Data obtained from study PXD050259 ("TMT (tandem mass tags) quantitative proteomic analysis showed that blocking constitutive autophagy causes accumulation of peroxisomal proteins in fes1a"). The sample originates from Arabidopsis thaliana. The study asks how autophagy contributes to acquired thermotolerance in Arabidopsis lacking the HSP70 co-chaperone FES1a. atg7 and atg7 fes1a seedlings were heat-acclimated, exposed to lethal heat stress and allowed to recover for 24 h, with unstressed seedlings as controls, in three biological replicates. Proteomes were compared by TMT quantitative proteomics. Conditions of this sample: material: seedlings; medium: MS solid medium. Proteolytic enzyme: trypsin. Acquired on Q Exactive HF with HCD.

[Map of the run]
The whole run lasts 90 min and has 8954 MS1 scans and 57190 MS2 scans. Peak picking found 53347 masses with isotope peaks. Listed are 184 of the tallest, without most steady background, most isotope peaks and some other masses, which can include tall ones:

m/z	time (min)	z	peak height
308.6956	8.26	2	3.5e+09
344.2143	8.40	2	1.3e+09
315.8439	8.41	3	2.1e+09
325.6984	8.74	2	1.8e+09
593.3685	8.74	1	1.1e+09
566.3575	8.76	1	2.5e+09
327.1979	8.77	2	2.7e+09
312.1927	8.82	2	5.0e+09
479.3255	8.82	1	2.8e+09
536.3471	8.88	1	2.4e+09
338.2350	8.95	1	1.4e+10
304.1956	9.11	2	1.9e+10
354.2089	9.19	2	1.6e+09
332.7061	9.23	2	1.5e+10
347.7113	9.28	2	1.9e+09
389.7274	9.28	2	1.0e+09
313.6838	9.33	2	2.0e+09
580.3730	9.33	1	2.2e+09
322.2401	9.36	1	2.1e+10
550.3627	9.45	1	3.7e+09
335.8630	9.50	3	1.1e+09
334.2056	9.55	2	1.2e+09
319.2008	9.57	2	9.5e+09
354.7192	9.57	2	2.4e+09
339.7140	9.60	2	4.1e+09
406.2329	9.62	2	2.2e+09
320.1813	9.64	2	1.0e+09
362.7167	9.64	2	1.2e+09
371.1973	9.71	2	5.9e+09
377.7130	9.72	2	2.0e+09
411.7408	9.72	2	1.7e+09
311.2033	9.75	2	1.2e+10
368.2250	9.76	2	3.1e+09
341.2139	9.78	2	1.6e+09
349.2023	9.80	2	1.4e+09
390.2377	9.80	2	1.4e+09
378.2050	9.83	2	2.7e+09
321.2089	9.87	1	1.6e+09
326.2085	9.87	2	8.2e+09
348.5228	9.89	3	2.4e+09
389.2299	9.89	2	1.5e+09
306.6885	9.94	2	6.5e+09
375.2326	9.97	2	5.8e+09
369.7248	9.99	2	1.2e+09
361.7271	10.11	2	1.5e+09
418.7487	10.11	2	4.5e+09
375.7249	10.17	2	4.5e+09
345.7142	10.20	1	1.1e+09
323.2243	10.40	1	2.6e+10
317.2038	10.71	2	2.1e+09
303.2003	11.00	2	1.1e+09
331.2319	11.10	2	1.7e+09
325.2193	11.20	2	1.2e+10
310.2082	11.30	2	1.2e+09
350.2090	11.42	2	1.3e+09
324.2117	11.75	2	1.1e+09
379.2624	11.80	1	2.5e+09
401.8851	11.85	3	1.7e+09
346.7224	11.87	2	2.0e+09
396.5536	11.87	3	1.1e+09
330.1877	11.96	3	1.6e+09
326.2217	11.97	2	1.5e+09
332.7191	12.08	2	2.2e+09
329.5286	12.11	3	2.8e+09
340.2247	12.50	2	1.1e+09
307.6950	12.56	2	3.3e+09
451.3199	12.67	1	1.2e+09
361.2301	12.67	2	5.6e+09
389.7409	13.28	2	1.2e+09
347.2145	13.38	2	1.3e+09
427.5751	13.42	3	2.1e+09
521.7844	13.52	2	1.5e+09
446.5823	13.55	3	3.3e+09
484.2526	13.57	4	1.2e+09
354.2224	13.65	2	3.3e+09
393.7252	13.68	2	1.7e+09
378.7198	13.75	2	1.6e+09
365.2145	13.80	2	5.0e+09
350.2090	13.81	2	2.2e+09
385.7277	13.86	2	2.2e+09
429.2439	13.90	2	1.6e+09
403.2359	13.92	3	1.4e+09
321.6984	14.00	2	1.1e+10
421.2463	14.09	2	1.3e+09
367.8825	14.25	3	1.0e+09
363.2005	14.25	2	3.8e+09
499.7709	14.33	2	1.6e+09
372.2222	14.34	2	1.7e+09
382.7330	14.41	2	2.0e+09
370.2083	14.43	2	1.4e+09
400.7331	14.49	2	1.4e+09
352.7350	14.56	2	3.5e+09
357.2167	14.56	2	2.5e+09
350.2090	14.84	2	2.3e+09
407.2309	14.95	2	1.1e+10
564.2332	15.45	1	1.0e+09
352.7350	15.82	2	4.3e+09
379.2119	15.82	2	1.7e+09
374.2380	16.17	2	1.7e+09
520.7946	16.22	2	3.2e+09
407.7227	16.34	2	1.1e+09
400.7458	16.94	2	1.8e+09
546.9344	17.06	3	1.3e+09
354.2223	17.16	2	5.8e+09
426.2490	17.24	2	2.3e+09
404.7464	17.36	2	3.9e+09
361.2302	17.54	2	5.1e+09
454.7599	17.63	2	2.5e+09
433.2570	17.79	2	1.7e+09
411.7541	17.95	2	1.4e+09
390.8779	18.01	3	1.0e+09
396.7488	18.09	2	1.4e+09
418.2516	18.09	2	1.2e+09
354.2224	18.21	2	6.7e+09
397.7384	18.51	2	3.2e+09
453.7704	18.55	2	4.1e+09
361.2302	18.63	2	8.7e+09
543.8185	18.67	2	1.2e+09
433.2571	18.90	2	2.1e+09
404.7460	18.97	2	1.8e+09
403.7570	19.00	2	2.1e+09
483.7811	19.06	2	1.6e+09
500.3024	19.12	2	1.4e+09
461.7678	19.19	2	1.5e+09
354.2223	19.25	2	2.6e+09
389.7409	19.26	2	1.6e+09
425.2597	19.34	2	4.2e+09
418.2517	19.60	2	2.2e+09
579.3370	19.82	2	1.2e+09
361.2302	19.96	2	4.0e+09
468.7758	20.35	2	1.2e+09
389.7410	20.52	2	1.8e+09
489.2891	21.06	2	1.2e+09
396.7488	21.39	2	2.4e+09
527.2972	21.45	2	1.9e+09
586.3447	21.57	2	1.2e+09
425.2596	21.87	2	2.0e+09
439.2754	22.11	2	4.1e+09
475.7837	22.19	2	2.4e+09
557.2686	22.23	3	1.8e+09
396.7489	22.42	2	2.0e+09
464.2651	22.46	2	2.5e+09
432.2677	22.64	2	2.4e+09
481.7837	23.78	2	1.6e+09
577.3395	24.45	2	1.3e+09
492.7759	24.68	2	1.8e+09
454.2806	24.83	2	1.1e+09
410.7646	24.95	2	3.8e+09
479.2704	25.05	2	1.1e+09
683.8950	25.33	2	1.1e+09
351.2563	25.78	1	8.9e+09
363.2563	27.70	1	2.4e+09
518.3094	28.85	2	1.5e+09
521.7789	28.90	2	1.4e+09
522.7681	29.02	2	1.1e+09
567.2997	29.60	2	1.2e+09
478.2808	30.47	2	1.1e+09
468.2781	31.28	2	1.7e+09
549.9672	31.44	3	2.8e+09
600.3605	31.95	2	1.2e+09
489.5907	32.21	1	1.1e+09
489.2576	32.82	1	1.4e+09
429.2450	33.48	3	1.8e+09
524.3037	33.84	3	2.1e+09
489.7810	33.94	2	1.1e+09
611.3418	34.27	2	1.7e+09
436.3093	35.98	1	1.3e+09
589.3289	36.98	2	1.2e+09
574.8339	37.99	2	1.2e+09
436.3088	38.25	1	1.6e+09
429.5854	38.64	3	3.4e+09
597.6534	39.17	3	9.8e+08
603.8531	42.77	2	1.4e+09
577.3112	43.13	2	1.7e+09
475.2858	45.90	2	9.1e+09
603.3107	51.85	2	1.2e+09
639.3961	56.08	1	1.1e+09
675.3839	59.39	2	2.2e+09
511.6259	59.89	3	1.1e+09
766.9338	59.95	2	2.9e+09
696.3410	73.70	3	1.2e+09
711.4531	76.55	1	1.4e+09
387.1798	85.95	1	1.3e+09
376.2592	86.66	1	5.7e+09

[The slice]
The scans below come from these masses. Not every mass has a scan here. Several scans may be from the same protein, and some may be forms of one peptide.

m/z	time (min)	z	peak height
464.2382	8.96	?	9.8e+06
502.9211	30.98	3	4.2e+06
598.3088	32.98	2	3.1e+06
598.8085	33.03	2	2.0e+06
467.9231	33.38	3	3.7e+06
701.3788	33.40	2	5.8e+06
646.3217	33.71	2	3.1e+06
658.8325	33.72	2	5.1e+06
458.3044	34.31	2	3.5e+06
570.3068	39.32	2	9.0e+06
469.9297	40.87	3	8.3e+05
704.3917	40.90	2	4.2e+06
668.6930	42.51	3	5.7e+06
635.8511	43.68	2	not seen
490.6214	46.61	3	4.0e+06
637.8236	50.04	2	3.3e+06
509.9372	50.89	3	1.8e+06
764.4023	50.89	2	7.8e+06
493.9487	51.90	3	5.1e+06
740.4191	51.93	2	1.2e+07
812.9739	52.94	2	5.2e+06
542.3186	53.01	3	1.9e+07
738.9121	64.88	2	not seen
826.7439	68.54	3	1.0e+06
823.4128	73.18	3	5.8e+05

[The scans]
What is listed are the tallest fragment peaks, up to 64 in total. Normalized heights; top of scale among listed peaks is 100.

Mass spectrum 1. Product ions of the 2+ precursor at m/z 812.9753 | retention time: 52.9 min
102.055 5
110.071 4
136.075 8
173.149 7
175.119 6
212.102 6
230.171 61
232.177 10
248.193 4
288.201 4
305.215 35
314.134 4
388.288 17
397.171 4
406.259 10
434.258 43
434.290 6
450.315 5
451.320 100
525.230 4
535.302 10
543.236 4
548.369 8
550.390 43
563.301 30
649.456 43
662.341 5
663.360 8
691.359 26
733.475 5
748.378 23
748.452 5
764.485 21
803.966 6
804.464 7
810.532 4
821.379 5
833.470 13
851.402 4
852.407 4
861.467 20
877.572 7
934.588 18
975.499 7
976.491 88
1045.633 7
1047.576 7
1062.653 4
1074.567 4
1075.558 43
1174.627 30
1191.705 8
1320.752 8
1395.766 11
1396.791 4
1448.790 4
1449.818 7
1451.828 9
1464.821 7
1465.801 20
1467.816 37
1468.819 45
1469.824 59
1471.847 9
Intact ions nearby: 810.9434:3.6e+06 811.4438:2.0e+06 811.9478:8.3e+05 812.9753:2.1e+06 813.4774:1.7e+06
Call: (tmtpro)-EEQGLDVVK(tmtpro) (confident)
Source protein: Glycerophosphodiester phosphodiesterase GDPDL3 (GDPDL3, Q9SZ11)
Peak labels:
y1: 451.320
y2: 550.390
y3: 649.456
y4: 764.485
y5: 877.572
y6: 934.588
y7: 1062.653
y8: 1191.705
b1: 434.258
b2: 563.301
b3: 691.359
b4: 748.378
b5: 861.467
b6: 976.491
b7: 1075.558
b8: 1174.627
y1-17: 434.290
y7-17: 1045.633
a1: 406.259
a2: 535.302
a3: 663.360
a5: 833.470
precursor-18^2: 803.966
precursor-17^2: 804.464
immonium E: 102.055
tag ion: 305.215

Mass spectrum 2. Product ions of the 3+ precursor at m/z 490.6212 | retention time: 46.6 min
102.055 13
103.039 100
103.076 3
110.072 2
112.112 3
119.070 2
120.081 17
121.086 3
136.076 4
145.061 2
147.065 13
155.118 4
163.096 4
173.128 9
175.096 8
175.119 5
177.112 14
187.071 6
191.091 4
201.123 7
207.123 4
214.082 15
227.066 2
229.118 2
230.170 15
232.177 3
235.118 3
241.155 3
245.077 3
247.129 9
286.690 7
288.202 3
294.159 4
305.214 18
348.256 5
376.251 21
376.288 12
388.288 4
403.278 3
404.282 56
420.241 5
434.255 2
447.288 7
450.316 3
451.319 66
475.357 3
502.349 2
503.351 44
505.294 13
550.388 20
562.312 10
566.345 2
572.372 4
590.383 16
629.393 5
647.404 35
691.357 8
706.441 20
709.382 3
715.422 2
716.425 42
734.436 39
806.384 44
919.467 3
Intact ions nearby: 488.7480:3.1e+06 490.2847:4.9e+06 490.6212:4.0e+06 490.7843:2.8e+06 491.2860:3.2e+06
Call: (tmtpro)-AEGEDLVK(tmtpro) picked at isotope +1 (confident)
Source protein: T6K12.12 protein (T6K12.12, Q9M8Y2)
Peak labels:
y1: 451.319
y2: 550.388
b1: 376.251
b2: 505.294
b3: 562.312
b4: 691.357
b5: 806.384
b6: 919.467
a1: 348.256
immonium E: 102.055
tag ion: 305.214

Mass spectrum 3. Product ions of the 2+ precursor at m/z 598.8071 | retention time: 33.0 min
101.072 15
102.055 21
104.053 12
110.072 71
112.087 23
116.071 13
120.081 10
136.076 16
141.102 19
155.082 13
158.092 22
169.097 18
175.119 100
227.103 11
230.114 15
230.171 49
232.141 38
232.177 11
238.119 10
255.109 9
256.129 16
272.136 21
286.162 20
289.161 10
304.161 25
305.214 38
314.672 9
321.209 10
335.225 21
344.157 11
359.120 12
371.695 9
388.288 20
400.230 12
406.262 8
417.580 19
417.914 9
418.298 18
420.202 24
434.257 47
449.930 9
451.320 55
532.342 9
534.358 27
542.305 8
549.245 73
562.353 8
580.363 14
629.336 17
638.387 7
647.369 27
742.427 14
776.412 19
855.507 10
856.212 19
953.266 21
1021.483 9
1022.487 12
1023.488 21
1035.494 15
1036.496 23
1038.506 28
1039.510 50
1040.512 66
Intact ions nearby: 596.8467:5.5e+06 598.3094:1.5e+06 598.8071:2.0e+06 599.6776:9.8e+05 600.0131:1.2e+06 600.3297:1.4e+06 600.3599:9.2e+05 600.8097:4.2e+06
Call: (tmtpro)-LNDEMNR picked at isotope +1 (confident)
Source protein: hypothetical protein (AT9943_LOCUS659, A0A7G2DSW7)
Peak labels:
y1: 175.119
y2: 289.161
y3: 420.202
y4: 549.245
b1: 418.298
b2: 532.342
b3: 647.369
b4: 776.412
y1-17: 158.092
y2-17: 272.136
internal NDE: 359.120
immonium E: 102.055
immonium M: 104.053
immonium R-17: 112.087
tag ion: 305.214

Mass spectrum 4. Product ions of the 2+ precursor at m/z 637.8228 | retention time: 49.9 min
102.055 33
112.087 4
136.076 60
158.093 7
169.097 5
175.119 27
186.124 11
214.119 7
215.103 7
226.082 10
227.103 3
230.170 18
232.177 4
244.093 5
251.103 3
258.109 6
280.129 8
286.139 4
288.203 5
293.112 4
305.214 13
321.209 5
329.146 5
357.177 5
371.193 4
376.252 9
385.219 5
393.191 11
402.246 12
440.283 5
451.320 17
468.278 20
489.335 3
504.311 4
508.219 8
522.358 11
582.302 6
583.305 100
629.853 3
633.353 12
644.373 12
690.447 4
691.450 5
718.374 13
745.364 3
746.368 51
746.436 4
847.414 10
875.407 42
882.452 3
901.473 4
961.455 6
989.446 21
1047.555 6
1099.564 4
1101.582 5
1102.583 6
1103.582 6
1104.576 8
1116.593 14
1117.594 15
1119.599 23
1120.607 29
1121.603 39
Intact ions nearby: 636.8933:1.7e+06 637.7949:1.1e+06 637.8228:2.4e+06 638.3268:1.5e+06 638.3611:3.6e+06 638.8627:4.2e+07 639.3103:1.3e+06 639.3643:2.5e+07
Call: (tmtpro)-ALYDDMSR (probable)
Source protein: mRNA, clone: RAFL21-92-L18 (Q681W8)
Peak labels:
y1: 175.119
y3: 393.191
y4: 508.219
b1: 376.252
b2: 489.335
b5: 882.452
y1-17: 158.093
immonium R-17: 112.087
immonium Y: 136.076
tag ion: 305.214

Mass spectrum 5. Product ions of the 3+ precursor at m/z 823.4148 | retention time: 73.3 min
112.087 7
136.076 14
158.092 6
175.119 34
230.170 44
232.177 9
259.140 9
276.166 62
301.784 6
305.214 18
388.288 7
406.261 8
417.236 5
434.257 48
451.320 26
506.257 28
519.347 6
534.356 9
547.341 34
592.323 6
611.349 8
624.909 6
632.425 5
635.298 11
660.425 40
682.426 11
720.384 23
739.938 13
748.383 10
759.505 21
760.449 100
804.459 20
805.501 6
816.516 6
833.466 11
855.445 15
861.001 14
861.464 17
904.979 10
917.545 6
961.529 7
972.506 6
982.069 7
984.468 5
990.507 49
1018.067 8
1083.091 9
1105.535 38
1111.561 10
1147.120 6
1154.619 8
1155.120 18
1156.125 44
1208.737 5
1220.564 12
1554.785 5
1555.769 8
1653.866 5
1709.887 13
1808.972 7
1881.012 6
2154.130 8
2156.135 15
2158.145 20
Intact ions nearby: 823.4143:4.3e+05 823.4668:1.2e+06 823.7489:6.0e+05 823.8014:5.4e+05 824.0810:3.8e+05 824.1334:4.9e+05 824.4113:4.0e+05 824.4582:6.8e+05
Call: (tmtpro)-ATDQLYDLM(ox)IEEDC(cam)K(tmtpro) (probable)
Source protein: T6K12.12 protein (T6K12.12, Q9M8Y2)
Peak labels:
y1: 451.320
y2: 611.349
y5: 984.468
b3: 592.323
b4: 720.384
b5: 833.466
b7: 1111.561
immonium Y: 136.076
tag ion: 305.214
Probably mixed in: (tmtpro)-ELLVGK(tmtpro)DDELLETETR [z=3] - y1 175.119, y2 276.166, y4 506.257, b2 547.341, y5 635.298, b3 660.425, y6 748.383, b5 816.516, y7 861.464, y8 990.507, y9 1105.535, y10 1220.564, y12 1709.887

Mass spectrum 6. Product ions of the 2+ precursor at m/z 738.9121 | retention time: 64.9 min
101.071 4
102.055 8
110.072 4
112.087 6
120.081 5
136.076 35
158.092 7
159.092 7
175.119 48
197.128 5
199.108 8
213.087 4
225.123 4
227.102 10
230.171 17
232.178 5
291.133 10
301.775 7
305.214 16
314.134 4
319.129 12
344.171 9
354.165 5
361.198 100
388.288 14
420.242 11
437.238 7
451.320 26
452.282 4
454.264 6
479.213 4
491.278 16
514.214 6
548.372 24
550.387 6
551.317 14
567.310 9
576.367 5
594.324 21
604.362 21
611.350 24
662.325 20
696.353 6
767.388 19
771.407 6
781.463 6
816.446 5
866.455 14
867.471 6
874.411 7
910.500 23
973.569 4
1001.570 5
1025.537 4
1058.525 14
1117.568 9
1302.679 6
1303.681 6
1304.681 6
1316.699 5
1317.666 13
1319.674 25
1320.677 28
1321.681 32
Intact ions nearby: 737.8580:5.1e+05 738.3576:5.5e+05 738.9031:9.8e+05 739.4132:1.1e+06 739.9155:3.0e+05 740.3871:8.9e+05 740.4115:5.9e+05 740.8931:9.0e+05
Call: (tmtpro)-FDEAVPPLER (probable)
Source protein: Protein KINESIN LIGHT CHAIN-RELATED 1 (KLCR1, O81629)
Peak labels:
y1: 175.119
y5: 611.350
y7: 781.463
y8: 910.500
y9: 1025.537
b1: 452.282
b2: 567.310
b3: 696.353
b4: 767.388
b5: 866.455
b9: 1302.679
y1-17: 158.092
y5-17: 594.324
internal PPLE: 437.238
immonium E: 102.055
immonium R-17: 112.087
immonium F: 120.081
tag ion: 305.214
b9+i: 1303.681
b9+2i: 1304.681

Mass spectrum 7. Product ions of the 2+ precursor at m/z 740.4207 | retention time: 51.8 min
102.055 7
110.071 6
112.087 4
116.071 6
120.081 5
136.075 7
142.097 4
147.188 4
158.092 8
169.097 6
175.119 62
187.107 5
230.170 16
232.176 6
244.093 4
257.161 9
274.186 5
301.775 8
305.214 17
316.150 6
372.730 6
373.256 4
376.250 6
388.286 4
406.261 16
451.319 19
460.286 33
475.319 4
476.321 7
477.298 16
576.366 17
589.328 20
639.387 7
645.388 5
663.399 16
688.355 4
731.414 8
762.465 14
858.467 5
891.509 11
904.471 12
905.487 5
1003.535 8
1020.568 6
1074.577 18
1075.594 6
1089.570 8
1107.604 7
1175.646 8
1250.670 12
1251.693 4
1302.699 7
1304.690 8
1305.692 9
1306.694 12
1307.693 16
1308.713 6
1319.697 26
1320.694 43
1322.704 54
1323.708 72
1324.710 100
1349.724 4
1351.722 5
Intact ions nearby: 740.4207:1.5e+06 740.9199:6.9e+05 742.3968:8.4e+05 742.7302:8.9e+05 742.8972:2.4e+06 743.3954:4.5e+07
Call: (tmtpro)-TAVSVEESVVR (confident)
Source protein: AT5G66420 protein (At5g66420, Q9FJZ7)
Peak labels:
y1: 175.119
y2: 274.186
y3: 373.256
y4: 460.286
y5: 589.328
y8: 904.471
y9: 1003.535
y10: 1074.577
b1: 406.261
b2: 477.298
b3: 576.366
b4: 663.399
b5: 762.465
b6: 891.509
y1-17: 158.092
y2-17: 257.161
b4-18: 645.388
b8-18: 1089.570
precursor-18^2: 731.414
internal SVE: 316.150
immonium E: 102.055
immonium R-17: 112.087
tag ion: 305.214

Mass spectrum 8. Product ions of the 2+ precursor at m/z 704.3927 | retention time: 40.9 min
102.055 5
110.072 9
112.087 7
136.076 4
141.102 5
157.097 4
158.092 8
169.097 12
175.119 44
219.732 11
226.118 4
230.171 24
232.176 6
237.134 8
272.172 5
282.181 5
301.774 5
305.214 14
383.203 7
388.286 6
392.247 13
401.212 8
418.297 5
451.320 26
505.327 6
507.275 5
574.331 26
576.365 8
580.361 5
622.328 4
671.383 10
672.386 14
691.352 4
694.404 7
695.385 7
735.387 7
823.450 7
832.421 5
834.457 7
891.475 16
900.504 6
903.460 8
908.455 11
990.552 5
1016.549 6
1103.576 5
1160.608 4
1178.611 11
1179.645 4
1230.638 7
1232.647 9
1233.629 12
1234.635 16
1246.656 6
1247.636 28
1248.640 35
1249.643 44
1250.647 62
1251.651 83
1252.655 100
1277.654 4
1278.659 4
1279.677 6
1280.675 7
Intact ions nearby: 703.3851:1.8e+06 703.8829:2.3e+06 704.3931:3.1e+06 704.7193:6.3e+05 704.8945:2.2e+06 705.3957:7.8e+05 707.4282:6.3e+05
Call: (tmtpro)-SIAEEGVSGVR (confident)
Source protein: hypothetical protein (AT9943_LOCUS17852, A0A7G2F3W0)
Peak labels:
y1: 175.119
y6: 574.331
y8: 832.421
y9: 903.460
y10: 1016.549
b1: 392.247
b2: 505.327
b3: 576.365
b5: 834.457
b6: 891.475
b7: 990.552
y1-17: 158.092
y4-17: 401.212
precursor-18^2: 695.385
immonium E: 102.055
immonium R-17: 112.087
tag ion: 305.214

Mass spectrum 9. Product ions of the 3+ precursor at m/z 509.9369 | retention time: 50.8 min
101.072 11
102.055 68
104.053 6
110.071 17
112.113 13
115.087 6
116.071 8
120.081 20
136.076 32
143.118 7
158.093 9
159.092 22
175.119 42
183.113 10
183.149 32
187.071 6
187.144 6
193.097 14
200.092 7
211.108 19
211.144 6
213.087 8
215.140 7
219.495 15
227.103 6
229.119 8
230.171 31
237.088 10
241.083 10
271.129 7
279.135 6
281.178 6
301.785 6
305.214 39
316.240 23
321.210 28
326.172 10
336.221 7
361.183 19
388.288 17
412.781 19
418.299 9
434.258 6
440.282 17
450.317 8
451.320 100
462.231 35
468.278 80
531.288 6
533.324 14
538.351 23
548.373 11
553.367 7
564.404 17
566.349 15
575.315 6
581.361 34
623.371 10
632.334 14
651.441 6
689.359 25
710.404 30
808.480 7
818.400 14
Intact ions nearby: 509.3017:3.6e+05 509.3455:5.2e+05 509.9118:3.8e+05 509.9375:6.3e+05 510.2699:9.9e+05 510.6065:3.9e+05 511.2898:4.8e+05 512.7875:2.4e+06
Call: (tmtpro)-YIEEGGLTGER (confident)
Source protein: T6K12.12 protein (T6K12.12, Q9M8Y2)
Peak labels:
y1: 175.119
y3: 361.183
y4: 462.231
y5: 575.315
y6: 632.334
y7: 689.359
y8: 818.400
b1: 468.278
b2: 581.361
b3: 710.404
y1-17: 158.093
a1: 440.282
a2: 553.367
immonium E: 102.055
immonium Y: 136.076
tag ion: 305.214

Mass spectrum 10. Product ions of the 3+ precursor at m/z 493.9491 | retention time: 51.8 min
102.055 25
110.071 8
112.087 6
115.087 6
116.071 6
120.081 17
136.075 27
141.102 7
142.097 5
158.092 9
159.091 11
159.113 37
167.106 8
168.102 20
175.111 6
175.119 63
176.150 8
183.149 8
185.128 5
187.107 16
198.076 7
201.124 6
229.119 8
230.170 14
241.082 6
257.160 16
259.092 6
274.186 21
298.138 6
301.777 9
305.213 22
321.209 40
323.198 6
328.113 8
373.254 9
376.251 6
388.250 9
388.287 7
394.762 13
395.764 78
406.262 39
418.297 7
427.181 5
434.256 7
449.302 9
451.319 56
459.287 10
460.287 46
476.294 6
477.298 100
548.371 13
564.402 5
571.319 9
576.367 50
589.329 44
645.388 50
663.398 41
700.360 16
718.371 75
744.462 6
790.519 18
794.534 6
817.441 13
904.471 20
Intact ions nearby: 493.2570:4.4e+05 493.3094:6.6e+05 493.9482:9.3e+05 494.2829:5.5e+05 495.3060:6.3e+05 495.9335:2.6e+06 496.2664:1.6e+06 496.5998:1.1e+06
Same neutral mass as scan 7, at another charge and at about the same time. The peaks in common include that scan's b3, b4, y1, y2, y3, y4, y5 and y8.
Call: (tmtpro)-TAVSVEESVVR (confident)
Source protein: AT5G66420 protein (At5g66420, Q9FJZ7)
Peak labels:
y1: 175.119
y2: 274.186
y3: 373.254
y4: 460.287
y5: 589.329
y6: 718.371
y7: 817.441
y8: 904.471
b1: 406.262
b2: 477.298
b3: 576.367
b4: 663.398
y1-17: 158.092
y2-17: 257.160
y5-18: 571.319
y6-18: 700.360
b2-18: 459.287
b4-18: 645.388
b5-18: 744.462
a2: 449.302
a3: 548.371
internal VS-28: 159.113
internal VS: 187.107
internal VE-28: 201.124
internal VE: 229.119
internal EE-18: 241.082
internal EE: 259.092
immonium E: 102.055
immonium R-17: 112.087
tag ion: 305.213

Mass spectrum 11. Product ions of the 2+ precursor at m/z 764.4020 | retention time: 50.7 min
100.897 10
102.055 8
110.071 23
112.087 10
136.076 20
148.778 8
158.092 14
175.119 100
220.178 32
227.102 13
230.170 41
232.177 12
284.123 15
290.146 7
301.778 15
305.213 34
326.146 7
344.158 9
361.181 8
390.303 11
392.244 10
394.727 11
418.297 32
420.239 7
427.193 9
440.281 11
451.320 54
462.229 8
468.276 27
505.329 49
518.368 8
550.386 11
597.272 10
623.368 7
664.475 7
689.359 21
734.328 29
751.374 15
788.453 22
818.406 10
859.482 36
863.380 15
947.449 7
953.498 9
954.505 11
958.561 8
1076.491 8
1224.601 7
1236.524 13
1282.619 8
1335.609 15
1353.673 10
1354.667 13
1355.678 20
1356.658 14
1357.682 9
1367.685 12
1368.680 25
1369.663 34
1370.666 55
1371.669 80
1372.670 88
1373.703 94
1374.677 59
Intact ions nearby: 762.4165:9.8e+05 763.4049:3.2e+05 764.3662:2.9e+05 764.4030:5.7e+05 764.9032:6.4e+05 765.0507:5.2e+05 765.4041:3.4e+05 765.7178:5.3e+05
The same neutral mass as scan 9, in a different charge state and at about the same time. Recurring here: that scan's b1, y1, y3, y4, y7 and y8.
Call: (tmtpro)-YIEEGGLTGER (confident)
Source protein: T6K12.12 protein (T6K12.12, Q9M8Y2)
Peak labels:
y1: 175.119
y3: 361.181
y4: 462.229
y7: 689.359
y8: 818.406
y9: 947.449
b1: 468.276
b6: 953.498
b10: 1353.673
y1-17: 158.092
y3-17: 344.158
a1: 440.281
immonium E: 102.055
immonium R-17: 112.087
immonium Y: 136.076
tag ion: 305.213
b6+i: 954.505
b10+i: 1354.667
b10+2i: 1355.678

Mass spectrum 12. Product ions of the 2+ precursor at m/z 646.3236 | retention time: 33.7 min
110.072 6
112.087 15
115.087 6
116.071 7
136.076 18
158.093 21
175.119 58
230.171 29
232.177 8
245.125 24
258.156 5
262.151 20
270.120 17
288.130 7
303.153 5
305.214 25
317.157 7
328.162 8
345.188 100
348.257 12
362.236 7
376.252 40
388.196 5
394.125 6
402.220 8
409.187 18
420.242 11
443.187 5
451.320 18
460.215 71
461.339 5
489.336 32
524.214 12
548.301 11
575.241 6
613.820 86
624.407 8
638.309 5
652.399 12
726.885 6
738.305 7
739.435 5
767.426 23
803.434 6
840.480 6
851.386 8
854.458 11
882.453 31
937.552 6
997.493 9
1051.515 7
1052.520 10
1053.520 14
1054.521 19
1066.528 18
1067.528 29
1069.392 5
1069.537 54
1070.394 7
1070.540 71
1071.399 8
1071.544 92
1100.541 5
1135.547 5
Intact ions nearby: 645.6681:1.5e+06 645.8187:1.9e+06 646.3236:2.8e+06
Call: (tmtpro)-ALYDDM(ox)SR picked at isotope +1 (confident)
Source protein: mRNA, clone: RAFL21-92-L18 (Q681W8)
Peak labels:
y1: 175.119
y2: 262.151
y3: 409.187
y4: 524.214
b1: 376.252
b2: 489.336
b3: 652.399
b4: 767.426
b5: 882.453
y1-17: 158.093
y2-17: 245.125
y3-64: 345.188
y4-64: 460.215
y5-64: 575.241
y6-64: 738.305
y7-64: 851.386
b7-64: 1052.520
a1: 348.257
a2: 461.339
a3: 624.407
a4: 739.435
a5: 854.458
precursor-64^2: 613.820
internal YDD: 394.125
immonium R-17: 112.087
immonium Y: 136.076
tag ion: 305.214
b7-64+i: 1053.520
b7-64+2i: 1054.521

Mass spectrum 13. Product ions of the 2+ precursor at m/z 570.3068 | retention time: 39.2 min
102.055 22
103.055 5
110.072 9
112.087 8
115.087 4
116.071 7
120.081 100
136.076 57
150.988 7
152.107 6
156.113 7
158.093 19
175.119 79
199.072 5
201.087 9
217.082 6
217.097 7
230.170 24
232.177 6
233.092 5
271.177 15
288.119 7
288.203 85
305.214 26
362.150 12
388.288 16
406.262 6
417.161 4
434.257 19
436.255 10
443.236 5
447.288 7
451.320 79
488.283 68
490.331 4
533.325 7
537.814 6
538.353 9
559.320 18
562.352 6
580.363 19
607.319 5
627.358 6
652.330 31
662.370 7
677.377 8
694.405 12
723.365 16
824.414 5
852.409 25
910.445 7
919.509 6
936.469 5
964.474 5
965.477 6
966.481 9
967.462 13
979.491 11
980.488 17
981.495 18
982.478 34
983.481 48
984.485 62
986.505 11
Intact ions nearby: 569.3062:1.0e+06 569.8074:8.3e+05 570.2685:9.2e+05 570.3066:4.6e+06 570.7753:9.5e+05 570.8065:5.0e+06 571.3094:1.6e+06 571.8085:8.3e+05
Call: (tmtpro)-MTDAELR (probable)
Source protein: Glucose-6-phosphate 1-dehydrogenase 3, chloroplastic (G6PD3, Q8L743)
Peak labels:
y1: 175.119
y2: 288.203
y4: 488.283
b1: 436.255
b3: 652.330
b4: 723.365
b5: 852.409
y1-17: 158.093
y2-17: 271.177
a5: 824.414
internal TDA: 288.119
internal TDAE: 417.161
immonium E: 102.055
immonium R-17: 112.087
tag ion: 305.214

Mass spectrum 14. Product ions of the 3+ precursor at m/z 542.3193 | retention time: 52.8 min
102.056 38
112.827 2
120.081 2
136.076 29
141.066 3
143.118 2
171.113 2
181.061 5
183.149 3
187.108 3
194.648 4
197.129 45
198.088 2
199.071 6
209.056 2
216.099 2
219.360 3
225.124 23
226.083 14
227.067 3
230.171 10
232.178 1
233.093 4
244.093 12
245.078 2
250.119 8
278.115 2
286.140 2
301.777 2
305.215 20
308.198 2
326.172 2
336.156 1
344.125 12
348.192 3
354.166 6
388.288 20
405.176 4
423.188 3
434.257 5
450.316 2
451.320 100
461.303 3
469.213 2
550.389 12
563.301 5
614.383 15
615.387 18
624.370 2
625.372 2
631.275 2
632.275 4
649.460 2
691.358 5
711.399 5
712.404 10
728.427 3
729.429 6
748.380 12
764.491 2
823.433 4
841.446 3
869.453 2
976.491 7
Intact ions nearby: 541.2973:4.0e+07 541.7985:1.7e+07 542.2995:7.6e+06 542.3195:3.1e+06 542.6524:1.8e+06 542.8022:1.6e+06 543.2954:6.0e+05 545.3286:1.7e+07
The same neutral mass as scan 1, at another charge and at about the same time. The peaks in common include scan 1's b2, b3, b4, b6, y1, y2, y3 and y4.
Call: (tmtpro)-EEQGLDVVK(tmtpro) (confident)
Source protein: Glycerophosphodiester phosphodiesterase GDPDL3 (GDPDL3, Q9SZ11)
Peak labels:
y1: 451.320
y2: 550.389
y3: 649.460
y4: 764.491
b1: 434.257
b2: 563.301
b3: 691.358
b4: 748.380
b6: 976.491
internal GLD: 286.140
immonium E: 102.056
tag ion: 305.215

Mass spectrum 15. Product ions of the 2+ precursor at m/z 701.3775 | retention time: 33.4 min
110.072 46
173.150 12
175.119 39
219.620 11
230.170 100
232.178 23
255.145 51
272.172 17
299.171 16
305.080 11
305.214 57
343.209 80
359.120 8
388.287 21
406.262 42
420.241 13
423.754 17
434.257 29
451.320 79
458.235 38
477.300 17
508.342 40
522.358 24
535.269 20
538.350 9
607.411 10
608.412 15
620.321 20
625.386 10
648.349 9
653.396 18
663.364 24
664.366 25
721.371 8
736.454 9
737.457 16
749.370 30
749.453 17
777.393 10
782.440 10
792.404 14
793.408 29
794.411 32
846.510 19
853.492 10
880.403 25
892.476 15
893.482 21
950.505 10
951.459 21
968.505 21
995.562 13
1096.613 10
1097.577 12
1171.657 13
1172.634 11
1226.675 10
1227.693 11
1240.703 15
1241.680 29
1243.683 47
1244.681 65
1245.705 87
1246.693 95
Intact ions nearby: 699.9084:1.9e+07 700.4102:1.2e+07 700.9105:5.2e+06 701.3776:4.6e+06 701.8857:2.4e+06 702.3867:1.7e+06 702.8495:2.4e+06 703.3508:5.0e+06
Call: (tmtpro)-EGEEMAK(tmtpro) (confident)
Source protein: AT5G66420 protein (At5g66420, Q9FJZ7)
Peak labels:
y1: 451.320
y2: 522.358
y3: 653.396
y4: 782.440
y6: 968.505
b1: 434.257
b3: 620.321
b4: 749.370
b5: 880.403
a1: 406.262
a4: 721.371
tag ion: 305.214
Probably mixed in: (tmtpro)-TAADEVGK(tmtpro) [z=2] - b2 477.300, y2 508.342, y3 607.411, b4 663.364, y4 736.454, b5 792.404

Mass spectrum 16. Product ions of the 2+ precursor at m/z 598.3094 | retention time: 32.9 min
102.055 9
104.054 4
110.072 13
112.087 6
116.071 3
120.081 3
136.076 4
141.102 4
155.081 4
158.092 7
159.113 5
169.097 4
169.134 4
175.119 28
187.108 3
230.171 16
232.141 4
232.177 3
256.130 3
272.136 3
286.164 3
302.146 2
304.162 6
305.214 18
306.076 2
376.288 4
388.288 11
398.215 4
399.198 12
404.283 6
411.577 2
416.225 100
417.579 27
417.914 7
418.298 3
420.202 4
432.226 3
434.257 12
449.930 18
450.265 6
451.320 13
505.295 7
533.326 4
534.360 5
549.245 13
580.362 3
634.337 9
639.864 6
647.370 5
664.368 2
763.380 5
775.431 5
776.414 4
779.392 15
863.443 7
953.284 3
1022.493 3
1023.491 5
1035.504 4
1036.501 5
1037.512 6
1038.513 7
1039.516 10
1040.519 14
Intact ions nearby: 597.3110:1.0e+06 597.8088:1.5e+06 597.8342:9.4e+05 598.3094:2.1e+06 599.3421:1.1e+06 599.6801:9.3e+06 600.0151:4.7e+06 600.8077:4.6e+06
Call: (tmtpro)-LNDEMNR (likely); or (tmtpro)-VEMDPGSR picked at isotope +1 (unlikely)
Source protein: hypothetical protein (AT9943_LOCUS659, A0A7G2DSW7), if the peptide is right
Peak labels, assuming the first:
y1: 175.119
y3: 420.202
y4: 549.245
b1: 418.298
b3: 647.370
b4: 776.414
y1-17: 158.092
y2-17: 272.136
immonium E: 102.055
immonium M: 104.054
immonium R-17: 112.087
tag ion: 305.214

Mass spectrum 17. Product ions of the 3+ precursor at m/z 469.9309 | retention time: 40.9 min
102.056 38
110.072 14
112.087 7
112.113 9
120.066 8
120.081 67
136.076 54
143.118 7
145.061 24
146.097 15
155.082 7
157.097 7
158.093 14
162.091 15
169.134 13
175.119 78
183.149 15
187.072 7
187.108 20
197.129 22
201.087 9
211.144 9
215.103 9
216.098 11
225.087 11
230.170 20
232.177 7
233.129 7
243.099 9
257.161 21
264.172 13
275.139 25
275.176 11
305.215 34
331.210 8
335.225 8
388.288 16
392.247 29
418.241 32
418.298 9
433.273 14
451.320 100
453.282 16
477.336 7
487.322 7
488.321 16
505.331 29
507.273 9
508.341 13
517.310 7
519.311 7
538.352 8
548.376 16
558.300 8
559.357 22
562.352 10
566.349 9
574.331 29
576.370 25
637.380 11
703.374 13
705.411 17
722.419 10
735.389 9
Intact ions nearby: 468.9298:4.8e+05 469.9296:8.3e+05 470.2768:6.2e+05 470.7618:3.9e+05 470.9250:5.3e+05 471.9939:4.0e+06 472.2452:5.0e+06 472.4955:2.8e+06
Same neutral mass as scan 8, in a different charge state and at about the same time. Recurring here: that scan's b1, b2, b3, y1 and y6.
Call: (tmtpro)-SIAEEGVSGVR (confident)
Source protein: hypothetical protein (AT9943_LOCUS17852, A0A7G2F3W0)
Peak labels:
y1: 175.119
y3: 331.210
y4: 418.241
y5: 517.310
y6: 574.331
y7: 703.374
b1: 392.247
b2: 505.331
b3: 576.370
b4: 705.411
y1-17: 158.093
y2-17: 257.161
b2-18: 487.322
a2: 477.336
a3: 548.376
immonium E: 102.056
immonium R-17: 112.087
tag ion: 305.215

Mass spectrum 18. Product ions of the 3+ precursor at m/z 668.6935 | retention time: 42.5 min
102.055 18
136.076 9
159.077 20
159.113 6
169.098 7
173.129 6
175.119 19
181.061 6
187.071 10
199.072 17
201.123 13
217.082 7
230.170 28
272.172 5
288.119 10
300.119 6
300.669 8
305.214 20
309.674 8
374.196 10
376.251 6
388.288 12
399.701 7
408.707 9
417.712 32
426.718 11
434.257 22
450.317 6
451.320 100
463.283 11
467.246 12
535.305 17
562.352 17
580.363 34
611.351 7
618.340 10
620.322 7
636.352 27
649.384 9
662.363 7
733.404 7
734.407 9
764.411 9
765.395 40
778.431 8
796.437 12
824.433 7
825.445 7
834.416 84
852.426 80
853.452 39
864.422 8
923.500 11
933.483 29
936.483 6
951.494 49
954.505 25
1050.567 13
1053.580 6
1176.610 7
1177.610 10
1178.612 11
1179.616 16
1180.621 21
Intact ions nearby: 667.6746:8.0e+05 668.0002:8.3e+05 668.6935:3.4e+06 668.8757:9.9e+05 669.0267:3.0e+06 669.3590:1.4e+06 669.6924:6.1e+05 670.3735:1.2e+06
Call: (tmtpro)-ETTESVVTGESEK(tmtpro) (confident)
Source protein: T6K12.12 protein (T6K12.12, Q9M8Y2)
Peak labels:
y1: 451.320
y2: 580.363
y4: 796.437
y5: 853.452
y6: 954.505
y7: 1053.580
b1: 434.257
b2: 535.305
b3: 636.352
b4: 765.395
b5: 852.426
b6: 951.494
b7: 1050.567
y2-18: 562.352
y3-18: 649.384
y4-18: 778.431
b3-18: 618.340
b5-18: 834.416
b6-18: 933.483
a5: 824.433
a6: 923.500
internal TG: 159.077
internal VT-28: 173.129
internal GE: 187.071
internal ES-18: 199.072
internal VT: 201.123
internal ES: 217.082
internal TGE: 288.119
immonium E: 102.055
tag ion: 305.214

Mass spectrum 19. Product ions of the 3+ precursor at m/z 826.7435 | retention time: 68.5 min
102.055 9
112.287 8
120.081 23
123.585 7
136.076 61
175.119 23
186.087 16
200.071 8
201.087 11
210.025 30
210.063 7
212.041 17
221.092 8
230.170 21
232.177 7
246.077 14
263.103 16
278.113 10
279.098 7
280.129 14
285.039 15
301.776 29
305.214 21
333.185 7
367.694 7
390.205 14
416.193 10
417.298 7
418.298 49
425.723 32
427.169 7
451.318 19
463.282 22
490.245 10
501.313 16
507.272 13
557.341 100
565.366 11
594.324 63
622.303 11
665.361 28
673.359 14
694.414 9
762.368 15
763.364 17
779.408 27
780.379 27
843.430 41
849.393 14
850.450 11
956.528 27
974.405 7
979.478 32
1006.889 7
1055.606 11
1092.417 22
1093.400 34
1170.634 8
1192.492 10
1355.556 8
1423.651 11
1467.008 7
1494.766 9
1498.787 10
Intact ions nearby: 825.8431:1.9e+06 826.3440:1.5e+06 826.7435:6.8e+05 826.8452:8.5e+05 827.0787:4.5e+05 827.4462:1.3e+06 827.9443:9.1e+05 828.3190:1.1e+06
Call: (tmtpro)-SAMANAEVDDDVLGNDPTALR (confident)
Source protein: Probable low-specificity L-threonine aldolase 2 (THA2, Q9FPH3)
Peak labels:
y1: 175.119
y5: 557.341
y8: 843.430
y9: 956.528
y11: 1170.634
b2: 463.282
b3: 594.324
b4: 665.361
b5: 779.408
b6: 850.450
b7: 979.478
b11: 1423.651
b5-17: 762.368
immonium E: 102.055
tag ion: 305.214

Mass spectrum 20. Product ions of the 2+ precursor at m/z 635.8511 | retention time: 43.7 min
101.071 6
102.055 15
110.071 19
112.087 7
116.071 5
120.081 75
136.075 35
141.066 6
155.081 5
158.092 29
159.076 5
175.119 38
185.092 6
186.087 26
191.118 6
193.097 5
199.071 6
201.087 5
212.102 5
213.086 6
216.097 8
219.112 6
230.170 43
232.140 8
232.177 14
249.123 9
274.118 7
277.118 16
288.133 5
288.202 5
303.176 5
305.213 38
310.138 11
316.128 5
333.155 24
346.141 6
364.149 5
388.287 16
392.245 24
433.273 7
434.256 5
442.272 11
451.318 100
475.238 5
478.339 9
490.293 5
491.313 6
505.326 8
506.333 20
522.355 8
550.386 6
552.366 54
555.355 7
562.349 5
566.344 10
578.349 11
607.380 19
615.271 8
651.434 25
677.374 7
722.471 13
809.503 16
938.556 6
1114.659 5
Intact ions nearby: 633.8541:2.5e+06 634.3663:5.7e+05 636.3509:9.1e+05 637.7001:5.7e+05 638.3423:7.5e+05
Call: NAFESAVTK(tmtpro) (confident)
Source protein: Protein KINESIN LIGHT CHAIN-RELATED 1 (KLCR1, O81629)
Peak labels:
y1: 451.318
y2: 552.366
y3: 651.434
y4: 722.471
y5: 809.503
b2: 186.087
b3: 333.155
b3-17: 316.128
a2: 158.092
internal FES-18: 346.141
internal FES: 364.149
immonium E: 102.055
immonium F: 120.081
tag ion: 305.213

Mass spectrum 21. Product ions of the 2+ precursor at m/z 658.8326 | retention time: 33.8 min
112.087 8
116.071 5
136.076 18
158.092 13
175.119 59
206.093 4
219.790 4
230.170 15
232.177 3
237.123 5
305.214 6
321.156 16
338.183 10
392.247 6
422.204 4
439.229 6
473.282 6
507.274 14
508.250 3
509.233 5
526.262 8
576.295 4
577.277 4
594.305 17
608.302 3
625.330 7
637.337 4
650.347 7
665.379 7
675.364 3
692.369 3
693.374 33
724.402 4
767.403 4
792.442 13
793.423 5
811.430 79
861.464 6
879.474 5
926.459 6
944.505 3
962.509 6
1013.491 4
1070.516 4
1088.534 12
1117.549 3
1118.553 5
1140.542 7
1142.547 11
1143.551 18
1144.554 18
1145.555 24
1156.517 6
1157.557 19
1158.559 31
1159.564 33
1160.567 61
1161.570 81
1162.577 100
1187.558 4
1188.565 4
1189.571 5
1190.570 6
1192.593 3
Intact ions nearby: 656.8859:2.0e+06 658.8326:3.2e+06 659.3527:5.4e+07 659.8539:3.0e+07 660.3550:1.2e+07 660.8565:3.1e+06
Call: (tmtpro)-SYC(cam)ENALR (possible); or (tmtpro)-SDNPNFYR (unlikely)
Source protein: Protein KINESIN LIGHT CHAIN-RELATED 1 (KLCR1, O81629) (or a close relative), if the peptide is right
Peak labels, assuming the first:
y1: 175.119
y4: 473.282
b1: 392.247
b7: 1142.547
y1-17: 158.092
immonium R-17: 112.087
immonium Y: 136.076
tag ion: 305.214

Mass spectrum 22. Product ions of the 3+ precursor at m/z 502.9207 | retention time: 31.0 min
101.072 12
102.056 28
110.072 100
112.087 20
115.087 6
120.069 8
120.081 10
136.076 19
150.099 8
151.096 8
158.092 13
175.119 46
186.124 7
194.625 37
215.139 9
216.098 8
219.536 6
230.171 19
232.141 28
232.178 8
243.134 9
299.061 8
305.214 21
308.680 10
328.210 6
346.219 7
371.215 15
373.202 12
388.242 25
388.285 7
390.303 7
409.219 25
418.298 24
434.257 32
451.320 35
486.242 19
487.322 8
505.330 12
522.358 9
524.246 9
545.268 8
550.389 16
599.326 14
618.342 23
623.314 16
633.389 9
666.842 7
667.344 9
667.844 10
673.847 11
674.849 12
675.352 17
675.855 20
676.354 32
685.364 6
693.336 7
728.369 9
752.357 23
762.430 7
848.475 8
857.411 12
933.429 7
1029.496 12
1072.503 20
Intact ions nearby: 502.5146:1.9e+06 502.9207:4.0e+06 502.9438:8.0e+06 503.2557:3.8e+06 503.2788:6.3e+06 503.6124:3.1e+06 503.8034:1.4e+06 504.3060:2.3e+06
Call: (tmtpro)-EPSHEVDFSR (confident)
Source protein: tRNA (guanine(26)-N(2))-dimethyltransferase 2 (At3g02320, Q9SRU7)
Peak labels:
y1: 175.119
y3: 409.219
y4: 524.246
y5: 623.314
y6: 752.357
b1: 434.257
b3: 618.342
y1-17: 158.092
immonium E: 102.056
immonium H: 110.072
immonium R-17: 112.087
immonium F: 120.081
tag ion: 305.214

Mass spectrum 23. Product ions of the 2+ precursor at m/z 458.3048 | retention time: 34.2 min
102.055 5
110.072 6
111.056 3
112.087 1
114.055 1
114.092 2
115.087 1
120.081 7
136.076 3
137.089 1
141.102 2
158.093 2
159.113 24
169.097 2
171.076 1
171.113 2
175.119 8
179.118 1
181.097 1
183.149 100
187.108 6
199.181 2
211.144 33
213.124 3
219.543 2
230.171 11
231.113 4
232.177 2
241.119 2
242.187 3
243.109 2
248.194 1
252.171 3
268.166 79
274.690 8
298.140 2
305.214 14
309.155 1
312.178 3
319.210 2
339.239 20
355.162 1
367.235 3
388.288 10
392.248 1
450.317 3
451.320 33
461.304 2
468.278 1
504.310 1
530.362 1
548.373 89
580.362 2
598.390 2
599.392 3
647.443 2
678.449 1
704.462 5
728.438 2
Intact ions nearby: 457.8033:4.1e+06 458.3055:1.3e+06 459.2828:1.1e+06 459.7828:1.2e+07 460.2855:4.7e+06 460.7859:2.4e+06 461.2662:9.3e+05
Call: no confident match

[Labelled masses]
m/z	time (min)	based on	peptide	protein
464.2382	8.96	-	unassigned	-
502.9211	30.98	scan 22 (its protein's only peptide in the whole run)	(tmtpro)-EPSHEVDFSR	At3g02320 (rests on one peptide)
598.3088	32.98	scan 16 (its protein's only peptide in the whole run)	(tmtpro)-LNDEMNR (uncertain)	hypothetical protein (A0A7G2DSW7), if the peptide is right (rests on one peptide)
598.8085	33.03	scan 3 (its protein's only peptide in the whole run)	(tmtpro)-LNDEMNR picked at isotope +1	hypothetical protein (A0A7G2DSW7) (rests on one peptide)
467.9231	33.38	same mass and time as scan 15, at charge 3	(tmtpro)-EGEEMAK(tmtpro)	AT5G66420 protein (Q9FJZ7)
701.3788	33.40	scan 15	(tmtpro)-EGEEMAK(tmtpro)	AT5G66420 protein (Q9FJZ7)
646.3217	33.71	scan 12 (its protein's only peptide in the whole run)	(tmtpro)-ALYDDM(ox)SR picked at isotope +1	mRNA, clone: RAFL21-92-L18 (Q681W8) (rests on one peptide)
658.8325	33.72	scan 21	(tmtpro)-SYC(cam)ENALR (uncertain)	KLCR1 (or a close relative), if the peptide is right
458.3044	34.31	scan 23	unassigned	-
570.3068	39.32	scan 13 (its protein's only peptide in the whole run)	(tmtpro)-MTDAELR	G6PD3 (rests on one peptide)
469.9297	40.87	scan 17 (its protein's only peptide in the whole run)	(tmtpro)-SIAEEGVSGVR	hypothetical protein (A0A7G2F3W0) (rests on one peptide)
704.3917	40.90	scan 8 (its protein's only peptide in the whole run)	(tmtpro)-SIAEEGVSGVR	hypothetical protein (A0A7G2F3W0) (rests on one peptide)
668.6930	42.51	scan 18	(tmtpro)-ETTESVVTGESEK(tmtpro)	T6K12.12
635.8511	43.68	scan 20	NAFESAVTK(tmtpro)	KLCR1
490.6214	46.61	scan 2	(tmtpro)-AEGEDLVK(tmtpro) picked at isotope +1	T6K12.12
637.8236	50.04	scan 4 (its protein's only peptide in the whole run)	(tmtpro)-ALYDDMSR	mRNA, clone: RAFL21-92-L18 (Q681W8) (rests on one peptide)
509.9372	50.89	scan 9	(tmtpro)-YIEEGGLTGER	T6K12.12
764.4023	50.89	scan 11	(tmtpro)-YIEEGGLTGER	T6K12.12
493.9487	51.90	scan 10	(tmtpro)-TAVSVEESVVR	AT5G66420 protein (Q9FJZ7)
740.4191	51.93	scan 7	(tmtpro)-TAVSVEESVVR	AT5G66420 protein (Q9FJZ7)
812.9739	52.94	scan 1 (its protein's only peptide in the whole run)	(tmtpro)-EEQGLDVVK(tmtpro)	GDPDL3 (rests on one peptide)
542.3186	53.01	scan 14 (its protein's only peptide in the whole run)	(tmtpro)-EEQGLDVVK(tmtpro)	GDPDL3 (rests on one peptide)
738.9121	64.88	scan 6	(tmtpro)-FDEAVPPLER	KLCR1
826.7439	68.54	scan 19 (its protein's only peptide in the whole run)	(tmtpro)-SAMANAEVDDDVLGNDPTALR	THA2 (rests on one peptide)
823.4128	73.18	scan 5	(tmtpro)-ATDQLYDLM(ox)IEEDC(cam)K(tmtpro)	T6K12.12

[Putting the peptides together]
- Scans 2, 5, 9, 11 and 18: 4 peptides of T6K12.12 protein (T6K12.12, Q9M8Y2). These scans cover residues 210-224, 439-449, 632-644 and 687-694 of its 913 residues.
- Scans 6 and 20: 2 peptides of Protein KINESIN LIGHT CHAIN-RELATED 1 (KLCR1, O81629). These scans cover residues 156-165 and 454-462 of its 609 residues. Scan 21 may belong here too.
- Scans 7, 10 and 15: 2 peptides of AT5G66420 protein (At5g66420, Q9FJZ7). These scans cover residues 644-650 and 672-682 of its 754 residues.